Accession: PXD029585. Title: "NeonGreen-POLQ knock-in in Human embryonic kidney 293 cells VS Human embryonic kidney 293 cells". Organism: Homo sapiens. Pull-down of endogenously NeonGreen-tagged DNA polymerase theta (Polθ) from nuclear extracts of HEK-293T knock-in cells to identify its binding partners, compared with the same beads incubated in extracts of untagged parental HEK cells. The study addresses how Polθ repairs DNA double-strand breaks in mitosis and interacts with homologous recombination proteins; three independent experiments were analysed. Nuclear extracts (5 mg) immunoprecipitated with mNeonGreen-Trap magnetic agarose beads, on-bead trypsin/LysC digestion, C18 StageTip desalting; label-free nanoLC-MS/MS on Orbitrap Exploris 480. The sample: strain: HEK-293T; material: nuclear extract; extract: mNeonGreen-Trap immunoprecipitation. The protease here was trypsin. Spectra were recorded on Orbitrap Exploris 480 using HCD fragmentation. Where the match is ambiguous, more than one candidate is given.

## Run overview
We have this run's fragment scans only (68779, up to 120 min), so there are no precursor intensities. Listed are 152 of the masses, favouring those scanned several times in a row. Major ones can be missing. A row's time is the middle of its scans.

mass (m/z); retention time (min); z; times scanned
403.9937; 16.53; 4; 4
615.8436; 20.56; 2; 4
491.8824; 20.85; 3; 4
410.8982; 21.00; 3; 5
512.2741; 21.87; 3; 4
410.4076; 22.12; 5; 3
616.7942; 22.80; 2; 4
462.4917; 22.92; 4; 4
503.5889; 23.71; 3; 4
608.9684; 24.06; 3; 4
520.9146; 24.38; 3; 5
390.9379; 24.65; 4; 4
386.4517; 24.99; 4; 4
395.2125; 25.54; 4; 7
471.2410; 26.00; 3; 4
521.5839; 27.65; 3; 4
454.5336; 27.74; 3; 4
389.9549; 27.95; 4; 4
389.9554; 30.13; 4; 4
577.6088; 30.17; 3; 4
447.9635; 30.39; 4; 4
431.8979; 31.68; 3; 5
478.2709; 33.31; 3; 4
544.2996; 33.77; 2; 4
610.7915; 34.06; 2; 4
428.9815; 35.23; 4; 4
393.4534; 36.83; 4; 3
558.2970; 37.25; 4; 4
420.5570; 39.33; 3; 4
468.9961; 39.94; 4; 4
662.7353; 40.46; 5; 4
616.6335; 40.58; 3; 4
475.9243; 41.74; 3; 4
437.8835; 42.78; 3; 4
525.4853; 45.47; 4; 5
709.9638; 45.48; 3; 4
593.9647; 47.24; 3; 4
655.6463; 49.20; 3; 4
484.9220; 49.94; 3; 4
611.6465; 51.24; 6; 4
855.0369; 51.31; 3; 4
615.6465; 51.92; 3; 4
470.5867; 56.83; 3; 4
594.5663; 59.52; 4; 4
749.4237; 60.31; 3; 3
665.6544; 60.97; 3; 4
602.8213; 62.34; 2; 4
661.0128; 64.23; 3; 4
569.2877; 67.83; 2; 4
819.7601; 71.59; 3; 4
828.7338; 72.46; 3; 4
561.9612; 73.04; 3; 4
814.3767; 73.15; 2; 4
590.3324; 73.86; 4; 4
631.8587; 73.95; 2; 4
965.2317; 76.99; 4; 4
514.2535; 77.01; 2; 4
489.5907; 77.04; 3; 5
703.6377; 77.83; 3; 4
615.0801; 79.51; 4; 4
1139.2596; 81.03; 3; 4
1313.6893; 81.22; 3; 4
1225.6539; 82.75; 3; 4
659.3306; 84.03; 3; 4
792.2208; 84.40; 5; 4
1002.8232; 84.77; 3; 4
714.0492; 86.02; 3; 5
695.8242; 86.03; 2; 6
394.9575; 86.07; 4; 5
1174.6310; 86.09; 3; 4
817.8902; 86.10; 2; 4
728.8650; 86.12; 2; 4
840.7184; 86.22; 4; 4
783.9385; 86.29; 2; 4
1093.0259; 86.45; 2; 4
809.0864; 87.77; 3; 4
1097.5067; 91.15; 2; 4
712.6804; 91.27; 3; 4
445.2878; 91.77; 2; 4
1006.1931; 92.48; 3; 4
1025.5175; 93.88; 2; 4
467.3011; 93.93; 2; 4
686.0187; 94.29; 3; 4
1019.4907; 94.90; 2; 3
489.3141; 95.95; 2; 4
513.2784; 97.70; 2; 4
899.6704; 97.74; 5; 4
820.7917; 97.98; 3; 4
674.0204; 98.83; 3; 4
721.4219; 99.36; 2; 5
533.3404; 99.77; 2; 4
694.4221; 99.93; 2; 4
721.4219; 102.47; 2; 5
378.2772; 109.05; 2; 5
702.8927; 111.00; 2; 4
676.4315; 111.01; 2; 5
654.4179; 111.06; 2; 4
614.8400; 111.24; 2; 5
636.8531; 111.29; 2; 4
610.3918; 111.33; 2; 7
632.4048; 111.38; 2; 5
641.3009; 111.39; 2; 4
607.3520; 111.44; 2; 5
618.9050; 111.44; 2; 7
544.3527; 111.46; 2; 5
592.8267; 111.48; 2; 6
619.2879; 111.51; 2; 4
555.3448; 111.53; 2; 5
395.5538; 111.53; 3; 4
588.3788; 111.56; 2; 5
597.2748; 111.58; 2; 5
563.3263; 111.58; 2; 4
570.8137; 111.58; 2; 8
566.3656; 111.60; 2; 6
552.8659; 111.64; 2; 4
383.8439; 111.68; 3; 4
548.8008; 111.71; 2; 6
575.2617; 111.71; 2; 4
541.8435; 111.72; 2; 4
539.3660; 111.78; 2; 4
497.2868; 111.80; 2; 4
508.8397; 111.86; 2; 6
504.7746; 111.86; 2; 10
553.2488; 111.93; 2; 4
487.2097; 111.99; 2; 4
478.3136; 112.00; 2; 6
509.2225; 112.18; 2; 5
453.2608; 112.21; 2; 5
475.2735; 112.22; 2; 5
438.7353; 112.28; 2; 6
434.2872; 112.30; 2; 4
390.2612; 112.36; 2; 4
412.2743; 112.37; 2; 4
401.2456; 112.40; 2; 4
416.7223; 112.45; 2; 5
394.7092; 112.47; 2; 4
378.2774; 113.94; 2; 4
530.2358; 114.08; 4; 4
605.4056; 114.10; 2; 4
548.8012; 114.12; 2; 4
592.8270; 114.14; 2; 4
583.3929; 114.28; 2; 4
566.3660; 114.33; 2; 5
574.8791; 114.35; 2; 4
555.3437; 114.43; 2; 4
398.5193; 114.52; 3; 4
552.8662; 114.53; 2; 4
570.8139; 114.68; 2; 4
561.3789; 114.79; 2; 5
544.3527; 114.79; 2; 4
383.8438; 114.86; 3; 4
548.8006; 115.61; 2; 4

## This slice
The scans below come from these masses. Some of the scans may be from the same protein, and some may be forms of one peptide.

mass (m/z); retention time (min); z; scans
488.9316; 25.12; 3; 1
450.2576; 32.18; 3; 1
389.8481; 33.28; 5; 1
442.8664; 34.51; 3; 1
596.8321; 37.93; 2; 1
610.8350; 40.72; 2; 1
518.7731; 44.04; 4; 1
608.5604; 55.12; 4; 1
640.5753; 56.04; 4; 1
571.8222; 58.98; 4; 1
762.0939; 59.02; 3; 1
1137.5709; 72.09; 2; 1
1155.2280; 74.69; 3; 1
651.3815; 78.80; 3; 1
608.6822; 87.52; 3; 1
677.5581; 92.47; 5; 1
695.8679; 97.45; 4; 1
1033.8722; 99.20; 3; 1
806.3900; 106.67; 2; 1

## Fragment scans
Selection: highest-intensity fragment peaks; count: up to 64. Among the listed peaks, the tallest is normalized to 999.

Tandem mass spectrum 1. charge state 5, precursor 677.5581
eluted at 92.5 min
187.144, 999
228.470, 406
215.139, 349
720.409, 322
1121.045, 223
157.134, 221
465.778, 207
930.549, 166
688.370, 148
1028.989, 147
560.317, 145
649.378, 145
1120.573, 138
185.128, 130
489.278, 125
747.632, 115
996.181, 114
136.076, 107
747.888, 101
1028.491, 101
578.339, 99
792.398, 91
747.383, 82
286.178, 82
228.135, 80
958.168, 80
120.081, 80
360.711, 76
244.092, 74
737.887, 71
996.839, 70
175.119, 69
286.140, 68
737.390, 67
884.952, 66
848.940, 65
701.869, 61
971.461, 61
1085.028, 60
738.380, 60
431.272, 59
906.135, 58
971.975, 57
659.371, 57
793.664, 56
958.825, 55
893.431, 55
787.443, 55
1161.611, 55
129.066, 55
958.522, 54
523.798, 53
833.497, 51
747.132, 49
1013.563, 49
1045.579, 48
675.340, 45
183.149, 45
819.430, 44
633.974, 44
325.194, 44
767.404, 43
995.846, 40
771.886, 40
Fragment matches:
175.119: y1 +R
431.272: y3 +KQ
578.339: y4 +F
649.378: y5 +A
325.194: y5^2
720.409: y6 +A
360.711: y6^2
833.497: y7 +L
930.549: y8 +P
465.778: y8^2
1045.579: y9 +D
701.869: y12^2 +LED
737.390: y13^2 +A
995.846: y26^3
215.139: b2 +TI
286.178: b3 +A
187.144: a2
157.134: internal-IA-28
185.128: internal-IA
228.135: internal-LN
286.140: internal-GVE
120.081: imm(F)
136.076: imm(Y)
737.887: y13^2 13C
996.181: y26^3 13C
Candidates, best first:
1. TIALNGVEDVRTVLEHYALEDDPLAAFKQR | good
Source protein: Mitochondrial import inner membrane translocase subunit TIM50 (TIMM50, Q3ZCQ8)

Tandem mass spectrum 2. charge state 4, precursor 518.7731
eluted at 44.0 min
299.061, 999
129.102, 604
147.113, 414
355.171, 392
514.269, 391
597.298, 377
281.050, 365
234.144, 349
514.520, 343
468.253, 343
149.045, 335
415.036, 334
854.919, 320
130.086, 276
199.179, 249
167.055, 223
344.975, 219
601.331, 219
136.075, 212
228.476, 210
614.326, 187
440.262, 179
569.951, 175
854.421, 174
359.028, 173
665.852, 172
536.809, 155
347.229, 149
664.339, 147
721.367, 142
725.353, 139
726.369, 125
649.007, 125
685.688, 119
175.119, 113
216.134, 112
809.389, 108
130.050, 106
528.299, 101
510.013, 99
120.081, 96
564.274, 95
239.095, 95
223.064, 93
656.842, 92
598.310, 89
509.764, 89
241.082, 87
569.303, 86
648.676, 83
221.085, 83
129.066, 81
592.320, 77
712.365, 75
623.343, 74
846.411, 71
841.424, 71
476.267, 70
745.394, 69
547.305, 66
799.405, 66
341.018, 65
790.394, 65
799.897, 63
Fragment matches:
147.113: y1 +K
234.144: y2 +S
347.229: y3 +L
476.267: y4 +E
547.305: y5 +A
536.809: y9^2
601.331: y10^2 +E
665.852: y11^2 +E
648.676: y16^3
614.326: b5
129.102: y1-18
130.086: y1-17
216.134: y2-18
528.299: y9-17^2
592.320: y10-18^2
656.842: y11-18^2
721.367: y12-17^2
355.171: b3-17
468.253: b4-17
597.298: b5-17
725.353: b6-17
790.394: b13-17^2
854.421: b14-18^2
854.919: b14-17^2
514.269: prec-18^4
514.520: prec-17^4
649.007: y16^3 13C
Candidates, best first:
1. QSRLEQEEQQRLAELSK | firm
Source protein: Mitochondrial import inner membrane translocase subunit TIM50 (TIMM50, Q3ZCQ8)

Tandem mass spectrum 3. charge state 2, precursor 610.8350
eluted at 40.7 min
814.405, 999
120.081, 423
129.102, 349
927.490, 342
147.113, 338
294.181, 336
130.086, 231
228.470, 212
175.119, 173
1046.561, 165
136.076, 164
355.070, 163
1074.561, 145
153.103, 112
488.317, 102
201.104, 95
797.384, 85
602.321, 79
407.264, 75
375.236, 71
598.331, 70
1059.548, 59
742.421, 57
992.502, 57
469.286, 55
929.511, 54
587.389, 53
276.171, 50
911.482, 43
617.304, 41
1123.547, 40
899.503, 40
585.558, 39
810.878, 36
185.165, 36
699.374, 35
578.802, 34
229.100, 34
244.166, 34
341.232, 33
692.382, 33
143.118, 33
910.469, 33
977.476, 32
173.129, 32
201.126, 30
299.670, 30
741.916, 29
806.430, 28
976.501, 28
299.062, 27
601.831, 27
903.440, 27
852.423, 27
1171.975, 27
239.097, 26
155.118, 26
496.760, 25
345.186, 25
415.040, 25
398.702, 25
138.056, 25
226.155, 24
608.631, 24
Fragment matches:
147.113: y1 +K
294.181: y2 +F
407.264: y3 +I
341.232: b3 +RLA
469.286: b4 +Q
598.331: b5 +E
299.670: b5^2
699.374: b6 +T
814.405: b7 +D
927.490: b8 +I
1074.561: b9 +F
129.102: y1-18
130.086: y1-17
276.171: y2-18
1046.561: y9-18
797.384: b7-17
398.702: b7-18^2
910.469: b8-17
601.831: prec-18^2
602.321: prec-17^2
120.081: imm(F)
Candidates, best first:
1. RLAQETDIFK | firm
Source protein: 40S small subunit processome assembly factor 1 (FSAF1, Q8NDD1)

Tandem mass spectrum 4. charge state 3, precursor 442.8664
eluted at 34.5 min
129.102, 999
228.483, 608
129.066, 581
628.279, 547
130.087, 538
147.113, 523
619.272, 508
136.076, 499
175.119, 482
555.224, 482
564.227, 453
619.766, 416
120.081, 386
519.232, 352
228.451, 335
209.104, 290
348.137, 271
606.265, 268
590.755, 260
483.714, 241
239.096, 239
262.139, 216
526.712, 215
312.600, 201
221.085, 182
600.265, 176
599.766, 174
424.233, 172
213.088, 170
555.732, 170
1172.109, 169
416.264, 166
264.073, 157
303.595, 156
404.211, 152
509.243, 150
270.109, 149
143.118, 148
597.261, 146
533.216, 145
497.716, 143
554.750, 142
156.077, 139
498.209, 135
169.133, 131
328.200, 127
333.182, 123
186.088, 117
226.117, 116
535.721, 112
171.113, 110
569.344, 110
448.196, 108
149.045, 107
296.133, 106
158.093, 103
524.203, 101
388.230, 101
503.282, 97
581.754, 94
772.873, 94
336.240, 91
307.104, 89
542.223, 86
Fragment matches:
147.113: y1 +K
333.182: y3 +DA
404.211: y4 +A
606.265: y6 +DS
599.766: y12^2
129.102: y1-18
130.087: y1-17
590.755: y12-18^2
600.265: y12^2 13C
Candidates, best first:
1. QLSM[Oxidation]SSADSADAK | good
Source protein: Protein PRRC2B (PRRC2B, Q5JSZ5)

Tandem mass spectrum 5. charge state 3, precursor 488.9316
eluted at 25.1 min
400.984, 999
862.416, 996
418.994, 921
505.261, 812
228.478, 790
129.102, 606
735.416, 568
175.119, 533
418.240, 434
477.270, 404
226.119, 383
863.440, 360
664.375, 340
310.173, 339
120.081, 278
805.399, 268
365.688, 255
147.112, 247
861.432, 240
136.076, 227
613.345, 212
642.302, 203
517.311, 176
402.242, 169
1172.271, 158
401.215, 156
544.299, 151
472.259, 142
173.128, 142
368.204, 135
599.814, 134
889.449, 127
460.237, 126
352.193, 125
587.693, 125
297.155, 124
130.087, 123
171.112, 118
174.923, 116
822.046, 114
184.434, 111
Fragment matches:
175.119: y1 +R
365.688: y6^2
401.215: y7^2 +A
505.261: y9^2 +HA
171.112: b2 +GL
664.375: b7
735.416: b8 +A
368.204: b8^2
Candidates, best first:
1. GLTLAHAASLPEER | good
Source protein: Ankyrin repeat and fibronectin type-III domain-containing protein 1 (ANKFN1, Q8N957)

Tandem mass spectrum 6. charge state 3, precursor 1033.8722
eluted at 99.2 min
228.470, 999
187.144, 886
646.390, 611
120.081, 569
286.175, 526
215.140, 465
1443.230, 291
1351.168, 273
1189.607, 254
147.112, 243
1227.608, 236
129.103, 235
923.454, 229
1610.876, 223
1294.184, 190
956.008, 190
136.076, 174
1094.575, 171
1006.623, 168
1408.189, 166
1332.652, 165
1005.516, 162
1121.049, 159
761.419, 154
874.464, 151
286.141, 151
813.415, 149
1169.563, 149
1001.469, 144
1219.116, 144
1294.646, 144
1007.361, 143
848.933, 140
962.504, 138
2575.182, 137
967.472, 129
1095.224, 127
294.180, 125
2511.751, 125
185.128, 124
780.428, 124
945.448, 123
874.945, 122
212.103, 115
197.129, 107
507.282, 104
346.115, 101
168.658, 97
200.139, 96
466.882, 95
Compared with scan 1, the neutral mass is about 284.16 Da lighter. The peaks in common include that scan's b2 and b3. Moved by the same mass: that scan's y3 to 147.112 (y1 here), y4 to 294.180 (y2 here), y8 to 646.390 (y6 here), y9 to 761.419 (y7 here).
Fragment matches:
147.112: y1 +K
294.180: y2 +F
646.390: y6
761.419: y7 +D
1189.607: y11
1351.168: y24^2
1443.230: y26^2 +AL
215.140: b2 +TI
286.175: b3 +A
1610.876: b15
874.464: b16^2 +H
956.008: b17^2 +Y
1227.608: b22^2
129.103: y1-18
197.129: b2-18
780.428: b8-18
187.144: a2
185.128: internal-IA
286.141: internal-GVE
120.081: imm(F)
136.076: imm(Y)
Candidates, best first:
1. TIALNGVEDVRTVLEHYALEDDPLAAFK | good
Source protein: Mitochondrial import inner membrane translocase subunit TIM50 (TIMM50, Q3ZCQ8)

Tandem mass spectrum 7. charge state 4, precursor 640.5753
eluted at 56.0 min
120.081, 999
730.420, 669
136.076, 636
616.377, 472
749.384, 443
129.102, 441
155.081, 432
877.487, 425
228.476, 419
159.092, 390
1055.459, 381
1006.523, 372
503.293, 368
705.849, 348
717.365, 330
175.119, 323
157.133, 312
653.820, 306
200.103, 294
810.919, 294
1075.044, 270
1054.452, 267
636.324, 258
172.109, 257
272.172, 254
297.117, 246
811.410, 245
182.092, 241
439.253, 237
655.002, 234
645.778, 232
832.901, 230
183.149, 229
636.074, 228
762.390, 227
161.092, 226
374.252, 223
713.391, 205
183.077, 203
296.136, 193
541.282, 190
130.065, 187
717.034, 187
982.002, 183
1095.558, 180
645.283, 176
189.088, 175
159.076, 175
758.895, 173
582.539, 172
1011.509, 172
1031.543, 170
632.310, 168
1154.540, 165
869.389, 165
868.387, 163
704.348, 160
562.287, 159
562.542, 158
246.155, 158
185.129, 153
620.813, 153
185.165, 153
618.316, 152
Fragment matches:
175.119: y1 +R
246.155: y2 +A
374.252: y3 +K
503.293: y4 +E
616.377: y5 +L
730.420: y6 +N
877.487: y7 +F
439.253: y7^2
1006.523: y8 +E
618.316: y10^2 +TQ
982.002: y16^2
655.002: y16^3
1031.543: y17^2 +V
1075.044: y18^2 +S
717.034: y18^3
749.384: y19^3 +P
562.287: y19^4
200.103: b2 +QA
713.391: y6-17
182.092: b2-18
183.077: b2-17
296.136: b3-18
297.117: b3-17
653.820: b12-18^2
704.348: b13-18^2
832.901: b15-18^2
172.109: a2
636.074: prec-18^4
636.324: prec-17^4
120.081: imm(F)
562.542: y19^4 13C
717.365: y18^3 13C
Candidates, best first:
1. QANPSVLERDVDTQEFNLEKAR | firm
Source protein: 40S small subunit processome assembly factor 1 (FSAF1, Q8NDD1)

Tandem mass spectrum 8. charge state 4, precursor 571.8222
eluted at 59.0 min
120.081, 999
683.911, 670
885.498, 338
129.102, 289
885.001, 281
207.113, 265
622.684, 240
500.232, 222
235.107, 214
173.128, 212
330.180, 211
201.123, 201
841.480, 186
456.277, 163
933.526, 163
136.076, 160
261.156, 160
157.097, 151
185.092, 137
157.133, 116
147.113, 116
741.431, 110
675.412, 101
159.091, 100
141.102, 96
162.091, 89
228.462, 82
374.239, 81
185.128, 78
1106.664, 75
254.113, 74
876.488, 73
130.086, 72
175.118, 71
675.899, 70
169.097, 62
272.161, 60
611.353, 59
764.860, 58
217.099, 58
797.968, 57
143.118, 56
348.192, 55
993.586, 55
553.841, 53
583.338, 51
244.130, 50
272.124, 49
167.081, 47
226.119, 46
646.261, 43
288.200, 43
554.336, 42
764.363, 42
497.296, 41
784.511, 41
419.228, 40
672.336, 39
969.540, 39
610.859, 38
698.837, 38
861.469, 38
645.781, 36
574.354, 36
Fragment matches:
147.113: y1 +K
261.156: y2 +N
374.239: y3 +L
574.354: y5 +TV
683.911: y12^2
456.277: y12^3
741.431: y13^2 +D
797.968: y14^2 +L
841.480: y15^2 +S
885.001: y16^2 +S
933.526: y17^2 +P
622.684: y17^3
235.107: b2 +FS
348.192: b3 +I
419.228: b4 +A
129.102: y1-18
130.086: y1-17
244.130: y2-17
876.488: y16-17^2
217.099: b2-18
330.180: b3-18
672.336: b7-18
207.113: a2
141.102: internal-AP-28
157.097: internal-PS-28
157.133: internal-IA-28
167.081: internal-PS-18
169.097: internal-AP
173.128: internal-SI-28
185.092: internal-PS
185.128: internal-IA
201.123: internal-SI
254.113: internal-PSS-18
272.124: internal-PSS
272.161: internal-SIA
500.232: internal-PSSLD
120.081: imm(F)
885.498: y16^2 13C
Candidates, best first:
1. FSIAPSSLDPSNRKPLTVLNK | firm
Source protein: Serine/threonine-protein kinase PLK1 (PLK1, P53350)

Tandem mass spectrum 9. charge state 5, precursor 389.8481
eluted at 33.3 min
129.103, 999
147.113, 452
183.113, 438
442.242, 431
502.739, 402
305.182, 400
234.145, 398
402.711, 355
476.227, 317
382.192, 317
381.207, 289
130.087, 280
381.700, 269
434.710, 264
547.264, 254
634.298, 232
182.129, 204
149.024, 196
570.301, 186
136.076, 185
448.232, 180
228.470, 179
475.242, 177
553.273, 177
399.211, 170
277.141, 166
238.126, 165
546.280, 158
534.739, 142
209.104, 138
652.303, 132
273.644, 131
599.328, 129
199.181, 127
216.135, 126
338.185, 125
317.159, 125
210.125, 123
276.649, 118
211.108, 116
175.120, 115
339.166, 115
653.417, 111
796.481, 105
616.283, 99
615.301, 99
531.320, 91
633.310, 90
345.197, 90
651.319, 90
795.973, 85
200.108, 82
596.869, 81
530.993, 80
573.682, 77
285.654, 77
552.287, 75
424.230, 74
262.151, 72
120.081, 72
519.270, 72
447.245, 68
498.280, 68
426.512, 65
Fragment matches:
175.120: y1 +R
262.151: y2 +S
399.211: y3 +H
200.108: y3^2
498.280: y4 +V
599.328: y5 +T
596.869: y10^2
653.417: y11^2 +I
795.973: y14^2 +DGL
530.993: y14^3
573.682: y15^3 +K
531.320: y9-18^2
199.181: a2
796.481: y14^2 13C
Candidates, best first:
1. LIKDGLIIRKPVTVHSR | good
Source protein: Large ribosomal subunit protein eL19 (RPL19, P84098)

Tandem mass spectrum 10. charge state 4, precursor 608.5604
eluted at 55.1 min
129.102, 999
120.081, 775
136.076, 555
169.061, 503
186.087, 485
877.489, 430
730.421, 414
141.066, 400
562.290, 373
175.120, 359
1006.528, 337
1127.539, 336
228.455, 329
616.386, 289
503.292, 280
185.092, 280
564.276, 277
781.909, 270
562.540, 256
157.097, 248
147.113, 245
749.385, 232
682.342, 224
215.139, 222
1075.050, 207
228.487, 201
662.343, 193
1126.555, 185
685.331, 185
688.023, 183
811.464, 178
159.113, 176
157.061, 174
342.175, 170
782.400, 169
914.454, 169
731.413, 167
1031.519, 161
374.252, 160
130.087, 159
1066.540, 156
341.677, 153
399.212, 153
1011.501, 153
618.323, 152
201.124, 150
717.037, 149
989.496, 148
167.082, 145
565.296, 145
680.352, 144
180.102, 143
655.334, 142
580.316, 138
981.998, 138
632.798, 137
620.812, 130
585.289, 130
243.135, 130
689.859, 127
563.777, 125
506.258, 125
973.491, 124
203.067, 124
Against scan 7, the neutral mass is about 128.06 Da lighter. Shared peaks include scan 7's y7, y8, y10^2, y16^2, y18^2, y18^3, y19^3 and y19^4.
Fragment matches:
175.120: y1 +R
374.252: y3 +KA
503.292: y4 +E
730.421: y6 +NL
877.489: y7 +F
1006.528: y8 +E
618.323: y10^2 +TQ
981.998: y16^2
688.023: y17^3 +V
1075.050: y18^2 +S
717.037: y18^3
749.385: y19^3 +P
562.290: y19^4
186.087: b2 +AN
989.496: y8-17
973.491: y16-17^2
1066.540: y18-17^2
169.061: b2-17
565.296: b6-17
120.081: imm(F)
562.540: y19^4 13C
Candidates, best first:
1. ANPSVLERDVDTQEFNLEKAR | firm
Source protein: 40S small subunit processome assembly factor 1 (FSAF1, Q8NDD1)

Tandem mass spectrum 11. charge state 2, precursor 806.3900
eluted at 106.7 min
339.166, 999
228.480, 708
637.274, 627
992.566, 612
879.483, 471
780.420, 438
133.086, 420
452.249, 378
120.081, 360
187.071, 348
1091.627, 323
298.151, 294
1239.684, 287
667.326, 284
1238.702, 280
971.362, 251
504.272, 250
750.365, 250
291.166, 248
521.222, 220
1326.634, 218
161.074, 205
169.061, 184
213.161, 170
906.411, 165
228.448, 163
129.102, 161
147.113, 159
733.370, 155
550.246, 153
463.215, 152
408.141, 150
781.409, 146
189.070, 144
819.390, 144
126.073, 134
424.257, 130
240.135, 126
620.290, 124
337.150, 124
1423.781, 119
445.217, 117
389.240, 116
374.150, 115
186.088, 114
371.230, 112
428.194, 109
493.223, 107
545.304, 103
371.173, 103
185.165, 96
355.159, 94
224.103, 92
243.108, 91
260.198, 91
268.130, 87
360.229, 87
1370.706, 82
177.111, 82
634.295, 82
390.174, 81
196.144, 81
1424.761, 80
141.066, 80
Fragment matches:
147.113: y1 +K
186.088: b2 +QG
243.108: b3 +G
374.150: b4 +M
521.222: b5 +F
634.295: b6 +L
129.102: y1-18
733.370: y14-18^2
169.061: b2-17
493.223: a5
120.081: imm(F)
Candidates, best first:
1. QGGMFLTRAMSGNNK | tentative
Source protein: Heat shock 70 kDa protein 13 (HSPA13, P48723), if the peptide is right
Probably co-isolated: GMGGAFVLVLYDEIK (2+), giving b2 189.070, y2 260.198, y3 389.240, b7 620.290, y5 667.326, y6 780.420, y7 879.483, y8 992.566, y10 1238.702, y13 1423.781

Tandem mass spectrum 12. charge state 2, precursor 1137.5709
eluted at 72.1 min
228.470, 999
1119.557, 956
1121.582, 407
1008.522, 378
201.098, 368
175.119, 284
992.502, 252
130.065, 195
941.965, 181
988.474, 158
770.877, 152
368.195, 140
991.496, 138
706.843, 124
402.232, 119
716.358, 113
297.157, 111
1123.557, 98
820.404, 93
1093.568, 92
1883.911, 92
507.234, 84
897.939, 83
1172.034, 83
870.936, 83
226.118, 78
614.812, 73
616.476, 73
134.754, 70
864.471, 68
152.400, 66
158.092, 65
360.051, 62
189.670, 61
Fragment matches: no assignments
Candidates, best first: none found

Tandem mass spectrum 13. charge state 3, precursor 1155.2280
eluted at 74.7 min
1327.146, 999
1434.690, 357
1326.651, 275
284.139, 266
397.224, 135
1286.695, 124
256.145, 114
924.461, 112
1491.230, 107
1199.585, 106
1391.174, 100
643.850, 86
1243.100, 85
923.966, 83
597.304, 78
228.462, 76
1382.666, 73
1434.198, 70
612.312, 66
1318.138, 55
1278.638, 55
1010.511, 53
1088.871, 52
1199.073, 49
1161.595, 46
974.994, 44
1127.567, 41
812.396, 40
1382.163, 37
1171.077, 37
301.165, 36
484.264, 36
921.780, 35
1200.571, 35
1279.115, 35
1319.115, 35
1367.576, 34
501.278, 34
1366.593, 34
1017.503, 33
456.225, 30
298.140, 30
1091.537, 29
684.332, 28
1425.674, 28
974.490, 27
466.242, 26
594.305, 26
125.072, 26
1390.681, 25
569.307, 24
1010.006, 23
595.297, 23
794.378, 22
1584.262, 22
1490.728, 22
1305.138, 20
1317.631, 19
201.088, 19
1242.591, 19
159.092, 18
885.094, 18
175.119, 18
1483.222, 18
Fragment matches:
175.119: y1 +R
1017.503: y10
1286.695: y12 +IR
643.850: y12^2
923.966: y18^2
974.490: y19^2 +T
1010.006: y20^2 +A
1091.537: y21^2 +Y
1199.073: y24^2 +GSA
1242.591: y25^2 +S
1326.651: y27^2 +PA
1390.681: y28^2 +Q
1434.198: y29^2 +S
1490.728: y30^2 +L
201.088: b2 +AE
298.140: b3 +P
597.304: b5 +WL
684.332: b6 +S
812.396: b7 +Q
301.165: y3-18
1317.631: y27-18^2
1318.138: y27-17^2
1382.163: y28-17^2
1425.674: y29-17^2
794.378: b7-18
569.307: a5
397.224: internal-PWL
612.312: internal-PWLSQ
159.092: imm(W)
924.461: y18^2 13C
974.994: y19^2 13C
1010.511: y20^2 13C
1199.585: y24^2 13C
1382.666: y28-17^2 13C
Candidates, best first:
1. AEPWLSQPASGSAYATPGAYGDIRPSAASWVGSR | good
Source protein: LEM domain-containing protein 2 (LEMD2, Q8NC56)

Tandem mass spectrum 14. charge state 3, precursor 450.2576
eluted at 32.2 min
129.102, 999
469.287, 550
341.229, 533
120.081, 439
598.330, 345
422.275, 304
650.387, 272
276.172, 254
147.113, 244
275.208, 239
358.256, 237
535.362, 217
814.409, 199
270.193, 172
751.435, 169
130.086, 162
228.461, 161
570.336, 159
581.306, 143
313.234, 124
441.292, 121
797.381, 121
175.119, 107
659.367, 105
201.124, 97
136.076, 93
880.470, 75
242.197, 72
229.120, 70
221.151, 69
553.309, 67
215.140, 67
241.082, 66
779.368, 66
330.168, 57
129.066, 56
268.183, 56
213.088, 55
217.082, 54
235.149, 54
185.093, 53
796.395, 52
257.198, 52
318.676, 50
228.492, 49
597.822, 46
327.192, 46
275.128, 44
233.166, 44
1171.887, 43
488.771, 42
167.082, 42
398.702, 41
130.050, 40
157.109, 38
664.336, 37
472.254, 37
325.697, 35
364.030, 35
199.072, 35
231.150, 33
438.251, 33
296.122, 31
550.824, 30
Relative to scan 3, this peptide measures about 128.10 Da heavier. Shared peaks include that scan's b3, b4, b5, b7 and y1. Shifted by that mass: that scan's y2 to 422.275 (y3 here), y3 to 535.362 (y4 here).
Fragment matches:
147.113: y1 +K
275.208: y2 +K
422.275: y3 +F
535.362: y4 +I
268.183: y4^2
650.387: y5 +D
325.697: y5^2
751.435: y6 +T
880.470: y7 +E
270.193: b2 +RL
341.229: b3 +A
469.287: b4 +Q
235.149: b4^2
598.330: b5 +E
814.409: b7 +TD
129.102: y1-18
130.086: y1-17
257.198: y2-18
581.306: b5-17
796.395: b7-18
797.381: b7-17
398.702: b7-18^2
242.197: a2
313.234: a3
441.292: a4
570.336: a5
199.072: internal-TD-18
201.124: internal-DI-28
217.082: internal-TD
229.120: internal-DI
276.172: internal-FK
330.168: internal-TDI
120.081: imm(F)
Candidates, best first:
1. RLAQETDIFKK | firm
Source protein: 40S small subunit processome assembly factor 1 (FSAF1, Q8NDD1)

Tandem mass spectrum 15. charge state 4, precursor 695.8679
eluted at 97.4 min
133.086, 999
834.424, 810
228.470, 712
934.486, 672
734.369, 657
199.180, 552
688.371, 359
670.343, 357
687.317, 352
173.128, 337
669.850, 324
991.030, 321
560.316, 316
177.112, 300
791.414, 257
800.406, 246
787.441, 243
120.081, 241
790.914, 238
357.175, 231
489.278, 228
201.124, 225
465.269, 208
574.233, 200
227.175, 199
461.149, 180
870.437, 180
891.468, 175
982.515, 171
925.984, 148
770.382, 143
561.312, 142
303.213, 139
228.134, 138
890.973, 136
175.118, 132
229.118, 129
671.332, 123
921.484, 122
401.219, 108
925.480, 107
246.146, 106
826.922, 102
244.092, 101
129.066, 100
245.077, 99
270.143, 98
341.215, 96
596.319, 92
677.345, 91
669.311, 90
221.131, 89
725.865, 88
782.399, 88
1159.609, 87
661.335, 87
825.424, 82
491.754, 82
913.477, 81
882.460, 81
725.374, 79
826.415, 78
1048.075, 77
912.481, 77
Fragment matches:
303.213: y2 +RK
465.269: y7^2
596.319: y9^2 +FD
669.850: y10^2 +F
734.369: y11^2 +E
790.914: y12^2 +I
834.424: y13^2 +S
890.973: y14^2 +L
934.486: y15^2 +S
991.030: y16^2 +I
227.175: b2 +II
687.317: b6
800.406: b7 +I
913.477: b8 +I
401.219: y3-17
661.335: y10-17^2
725.374: y11-18^2
725.865: y11-17^2
825.424: y13-18^2
882.460: y14-17^2
925.480: y15-18^2
925.984: y15-17^2
669.311: b6-18
782.399: b7-18
982.515: b9-18
199.180: a2
173.128: internal-IS-28
201.124: internal-IS
229.118: internal-LD
244.092: internal-DQ
245.077: internal-DE
461.149: internal-TDDE
120.081: imm(F)
791.414: y12^2 13C
891.468: y14^2 13C
Candidates, best first:
1. IITDDEIISLSIEFFDQNRLDRK | firm
Source protein: Polycomb complex protein BMI-1 (BMI1, P35226)

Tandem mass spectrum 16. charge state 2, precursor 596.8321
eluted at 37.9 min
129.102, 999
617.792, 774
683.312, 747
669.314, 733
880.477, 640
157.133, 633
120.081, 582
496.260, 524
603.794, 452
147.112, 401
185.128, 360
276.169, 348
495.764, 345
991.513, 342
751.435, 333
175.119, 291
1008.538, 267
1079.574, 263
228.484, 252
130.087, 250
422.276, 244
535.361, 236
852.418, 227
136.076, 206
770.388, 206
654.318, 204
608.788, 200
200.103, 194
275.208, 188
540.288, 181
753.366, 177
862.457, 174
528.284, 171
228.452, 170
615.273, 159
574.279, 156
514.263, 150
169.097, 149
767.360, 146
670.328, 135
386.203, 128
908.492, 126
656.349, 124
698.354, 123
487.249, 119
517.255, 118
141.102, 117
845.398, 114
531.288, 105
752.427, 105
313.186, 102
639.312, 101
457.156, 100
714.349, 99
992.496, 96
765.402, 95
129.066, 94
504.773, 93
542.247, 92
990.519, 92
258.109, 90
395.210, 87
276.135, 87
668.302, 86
Compared with scan 14, the neutral mass is about 156.10 Da lighter. The peaks in common include scan 14's y1, y2, y3, y4, y6 and y7. Shifted by that mass: that scan's b3 to 185.128 (b2 here), b4 to 313.186 (b3 here).
Fragment matches:
147.112: y1 +K
275.208: y2 +K
422.276: y3 +F
535.361: y4 +I
751.435: y6 +TD
880.477: y7 +E
1008.538: y8 +Q
504.773: y8^2
1079.574: y9 +A
540.288: y9^2
185.128: b2 +LA
313.186: b3 +Q
129.102: y1-18
130.087: y1-17
990.519: y8-18
991.513: y8-17
495.764: y8-18^2
496.260: y8-17^2
531.288: y9-18^2
157.133: a2
200.103: internal-AQ
258.109: internal-QE
276.169: internal-FK
120.081: imm(F)
Candidates, best first:
1. LAQETDIFKK | firm
Source protein: 40S small subunit processome assembly factor 1 (FSAF1, Q8NDD1)
Probably co-isolated: TARPGGGTPLLNGAGPGAAR (3+), giving y1 175.119, y8 656.349, b8 698.354, y9 770.388, b10 908.492

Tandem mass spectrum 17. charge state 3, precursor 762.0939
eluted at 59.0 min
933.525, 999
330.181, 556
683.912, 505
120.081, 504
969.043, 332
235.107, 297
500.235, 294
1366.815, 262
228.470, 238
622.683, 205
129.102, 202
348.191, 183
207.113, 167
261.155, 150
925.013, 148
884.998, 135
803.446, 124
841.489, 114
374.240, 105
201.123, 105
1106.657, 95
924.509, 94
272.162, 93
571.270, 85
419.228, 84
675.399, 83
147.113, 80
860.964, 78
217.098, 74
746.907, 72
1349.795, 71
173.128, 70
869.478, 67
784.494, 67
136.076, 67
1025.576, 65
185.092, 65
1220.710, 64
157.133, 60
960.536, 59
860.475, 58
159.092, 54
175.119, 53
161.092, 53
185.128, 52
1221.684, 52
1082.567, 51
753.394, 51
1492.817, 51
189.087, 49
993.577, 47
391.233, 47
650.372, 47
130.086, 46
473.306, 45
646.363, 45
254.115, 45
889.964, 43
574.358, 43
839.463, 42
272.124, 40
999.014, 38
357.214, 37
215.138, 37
The same neutral mass as scan 8, at another charge and at about the same time. Shared peaks include that scan's y1, y2, y3, y5, y12^2, y15^2, y16^2 and y17^2.
Fragment matches:
147.113: y1 +K
261.155: y2 +N
374.240: y3 +L
473.306: y4 +V
574.358: y5 +T
784.494: y7 +PL
1366.815: y12
683.912: y12^2
841.489: y15^2 +SLD
884.998: y16^2 +S
933.525: y17^2 +P
969.043: y18^2 +A
646.363: y18^3
1025.576: y19^2 +I
235.107: b2 +FS
348.191: b3 +I
419.228: b4 +A
129.102: y1-18
130.086: y1-17
357.214: y3-17
1349.795: y12-17
675.399: y12-17^2
925.013: y17-17^2
960.536: y18-17^2
217.098: b2-18
330.181: b3-18
207.113: a2
391.233: a4
157.133: internal-IA-28
173.128: internal-SI-28
185.092: internal-PS
185.128: internal-IA
201.123: internal-SI
215.138: internal-LT
254.115: internal-PSS-18
272.124: internal-PSS
272.162: internal-SIA
500.235: internal-PSSLD
120.081: imm(F)
Candidates, best first:
1. FSIAPSSLDPSNRKPLTVLNK | firm
Source protein: Serine/threonine-protein kinase PLK1 (PLK1, P53350)

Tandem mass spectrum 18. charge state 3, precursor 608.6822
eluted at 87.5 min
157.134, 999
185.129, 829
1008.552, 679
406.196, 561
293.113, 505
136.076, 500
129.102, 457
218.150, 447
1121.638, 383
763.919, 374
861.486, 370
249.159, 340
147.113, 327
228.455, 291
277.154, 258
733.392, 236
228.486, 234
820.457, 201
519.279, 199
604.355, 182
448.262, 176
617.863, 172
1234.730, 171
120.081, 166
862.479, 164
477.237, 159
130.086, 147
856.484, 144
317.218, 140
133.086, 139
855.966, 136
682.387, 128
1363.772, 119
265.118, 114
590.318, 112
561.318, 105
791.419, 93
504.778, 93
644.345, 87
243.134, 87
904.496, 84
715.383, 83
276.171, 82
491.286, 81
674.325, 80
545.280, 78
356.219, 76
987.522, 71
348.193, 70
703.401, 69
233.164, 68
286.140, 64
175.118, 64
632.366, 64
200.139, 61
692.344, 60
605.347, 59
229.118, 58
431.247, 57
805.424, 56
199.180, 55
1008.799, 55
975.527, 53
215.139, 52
Fragment matches:
147.113: y1 +K
218.150: y2 +A
317.218: y3 +V
448.262: y4 +M
604.355: y6 +GV
733.392: y7 +E
861.486: y8 +K
431.247: y8^2
1008.552: y9 +F
504.778: y9^2
1121.638: y10 +L
561.318: y10^2
1234.730: y11 +L
617.863: y11^2
1363.772: y12 +E
682.387: y12^2
763.919: y13^2 +Y
820.457: y14^2 +I
185.129: b2 +IA
590.318: b5 +IYE
703.401: b6 +L
129.102: y1-18
130.086: y1-17
200.139: y2-18
715.383: y7-18
157.134: a2
215.139: internal-EL-28
243.134: internal-EL
249.159: internal-IY-28
265.118: internal-YE-28
276.171: internal-FK
277.154: internal-IY
286.140: internal-EGV
293.113: internal-YE
348.193: internal-AIY
356.219: internal-ELL
406.196: internal-IYE
477.237: internal-AIYE
519.279: internal-IYEL
120.081: imm(F)
136.076: imm(Y)
Candidates, best first:
1. IAIYELLFKEGVMVAK | firm
Source protein: Small ribosomal subunit protein eS10 (RPS10, P46783)

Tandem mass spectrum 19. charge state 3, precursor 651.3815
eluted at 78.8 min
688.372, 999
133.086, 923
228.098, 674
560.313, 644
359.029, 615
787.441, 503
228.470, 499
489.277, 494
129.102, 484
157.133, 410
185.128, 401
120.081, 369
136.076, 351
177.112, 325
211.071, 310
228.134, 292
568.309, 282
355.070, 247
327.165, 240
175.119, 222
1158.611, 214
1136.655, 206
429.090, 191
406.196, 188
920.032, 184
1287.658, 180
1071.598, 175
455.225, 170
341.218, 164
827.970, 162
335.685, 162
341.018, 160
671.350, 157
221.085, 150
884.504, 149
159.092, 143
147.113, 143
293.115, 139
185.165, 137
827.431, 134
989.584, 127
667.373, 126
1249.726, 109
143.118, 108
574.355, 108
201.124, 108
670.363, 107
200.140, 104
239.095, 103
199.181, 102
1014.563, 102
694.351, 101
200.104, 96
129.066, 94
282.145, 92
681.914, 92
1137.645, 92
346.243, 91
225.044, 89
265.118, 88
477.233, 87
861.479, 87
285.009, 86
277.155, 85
Compared with scan 18, this peptide measures about 128.10 Da heavier. Shared peaks include scan 18's b2 and y1. Moved by the same mass: that scan's y2 to 346.243 (y3 here), y7 to 861.479 (y8 here), y8 to 989.584 (y9 here), y9 to 1136.655 (y10 here), y10 to 1249.726 (y11 here).
Fragment matches:
147.113: y1 +K
346.243: y3 +AK
861.479: y8
989.584: y9 +K
1136.655: y10 +F
1249.726: y11 +L
681.914: y12^2 +L
827.970: y14^2 +YE
884.504: y15^2 +I
920.032: y16^2 +A
185.128: b2 +IA
129.102: y1-18
560.313: y10-17^2
157.133: a2
406.196: internal-IYE
477.233: internal-AIYE
120.081: imm(F)
136.076: imm(Y)
Candidates, best first:
1. IAIYELLFKEGVMVAKK | firm
Source protein: Small ribosomal subunit protein eS10 (RPS10, P46783)

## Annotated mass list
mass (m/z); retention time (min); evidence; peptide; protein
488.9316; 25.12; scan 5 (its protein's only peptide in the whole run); GLTLAHAASLPEER; ANKFN1 (rests on one peptide)
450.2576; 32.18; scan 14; RLAQETDIFKK; FSAF1
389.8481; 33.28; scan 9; LIKDGLIIRKPVTVHSR; RPL19
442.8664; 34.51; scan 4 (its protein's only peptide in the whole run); QLSM[Oxidation]SSADSADAK; PRRC2B (rests on one peptide)
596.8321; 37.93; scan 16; LAQETDIFKK; FSAF1
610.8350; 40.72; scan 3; RLAQETDIFK; FSAF1
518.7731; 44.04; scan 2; QSRLEQEEQQRLAELSK; TIMM50
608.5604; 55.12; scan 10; ANPSVLERDVDTQEFNLEKAR; FSAF1
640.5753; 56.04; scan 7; QANPSVLERDVDTQEFNLEKAR; FSAF1
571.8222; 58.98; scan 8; FSIAPSSLDPSNRKPLTVLNK; PLK1
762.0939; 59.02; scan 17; FSIAPSSLDPSNRKPLTVLNK; PLK1
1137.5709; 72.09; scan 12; not assigned; -
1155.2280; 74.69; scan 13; AEPWLSQPASGSAYATPGAYGDIRPSAASWVGSR; LEMD2
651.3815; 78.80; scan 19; IAIYELLFKEGVMVAKK; RPS10
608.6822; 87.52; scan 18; IAIYELLFKEGVMVAK; RPS10
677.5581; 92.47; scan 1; TIALNGVEDVRTVLEHYALEDDPLAAFKQR; TIMM50
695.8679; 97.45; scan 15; IITDDEIISLSIEFFDQNRLDRK; BMI1
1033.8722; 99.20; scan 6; TIALNGVEDVRTVLEHYALEDDPLAAFK; TIMM50
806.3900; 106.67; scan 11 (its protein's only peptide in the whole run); QGGMFLTRAMSGNNK (uncertain); HSPA13, if the peptide is right (rests on one peptide)

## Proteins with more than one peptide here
- Scans 1, 2 and 6: 3 peptides of Mitochondrial import inner membrane translocase subunit TIM50 (TIMM50, Q3ZCQ8). These scans cover residues 285-331 of its 353 residues.
- Scans 3, 7, 10, 14 and 16: 5 peptides of 40S small subunit processome assembly factor 1 (FSAF1, Q8NDD1). These scans cover residues 151-172 and 230-240 of its 293 residues.
- Scans 18 and 19: 2 peptides of Small ribosomal subunit protein eS10 (RPS10, P46783). These scans cover residues 9-25 of its 165 residues.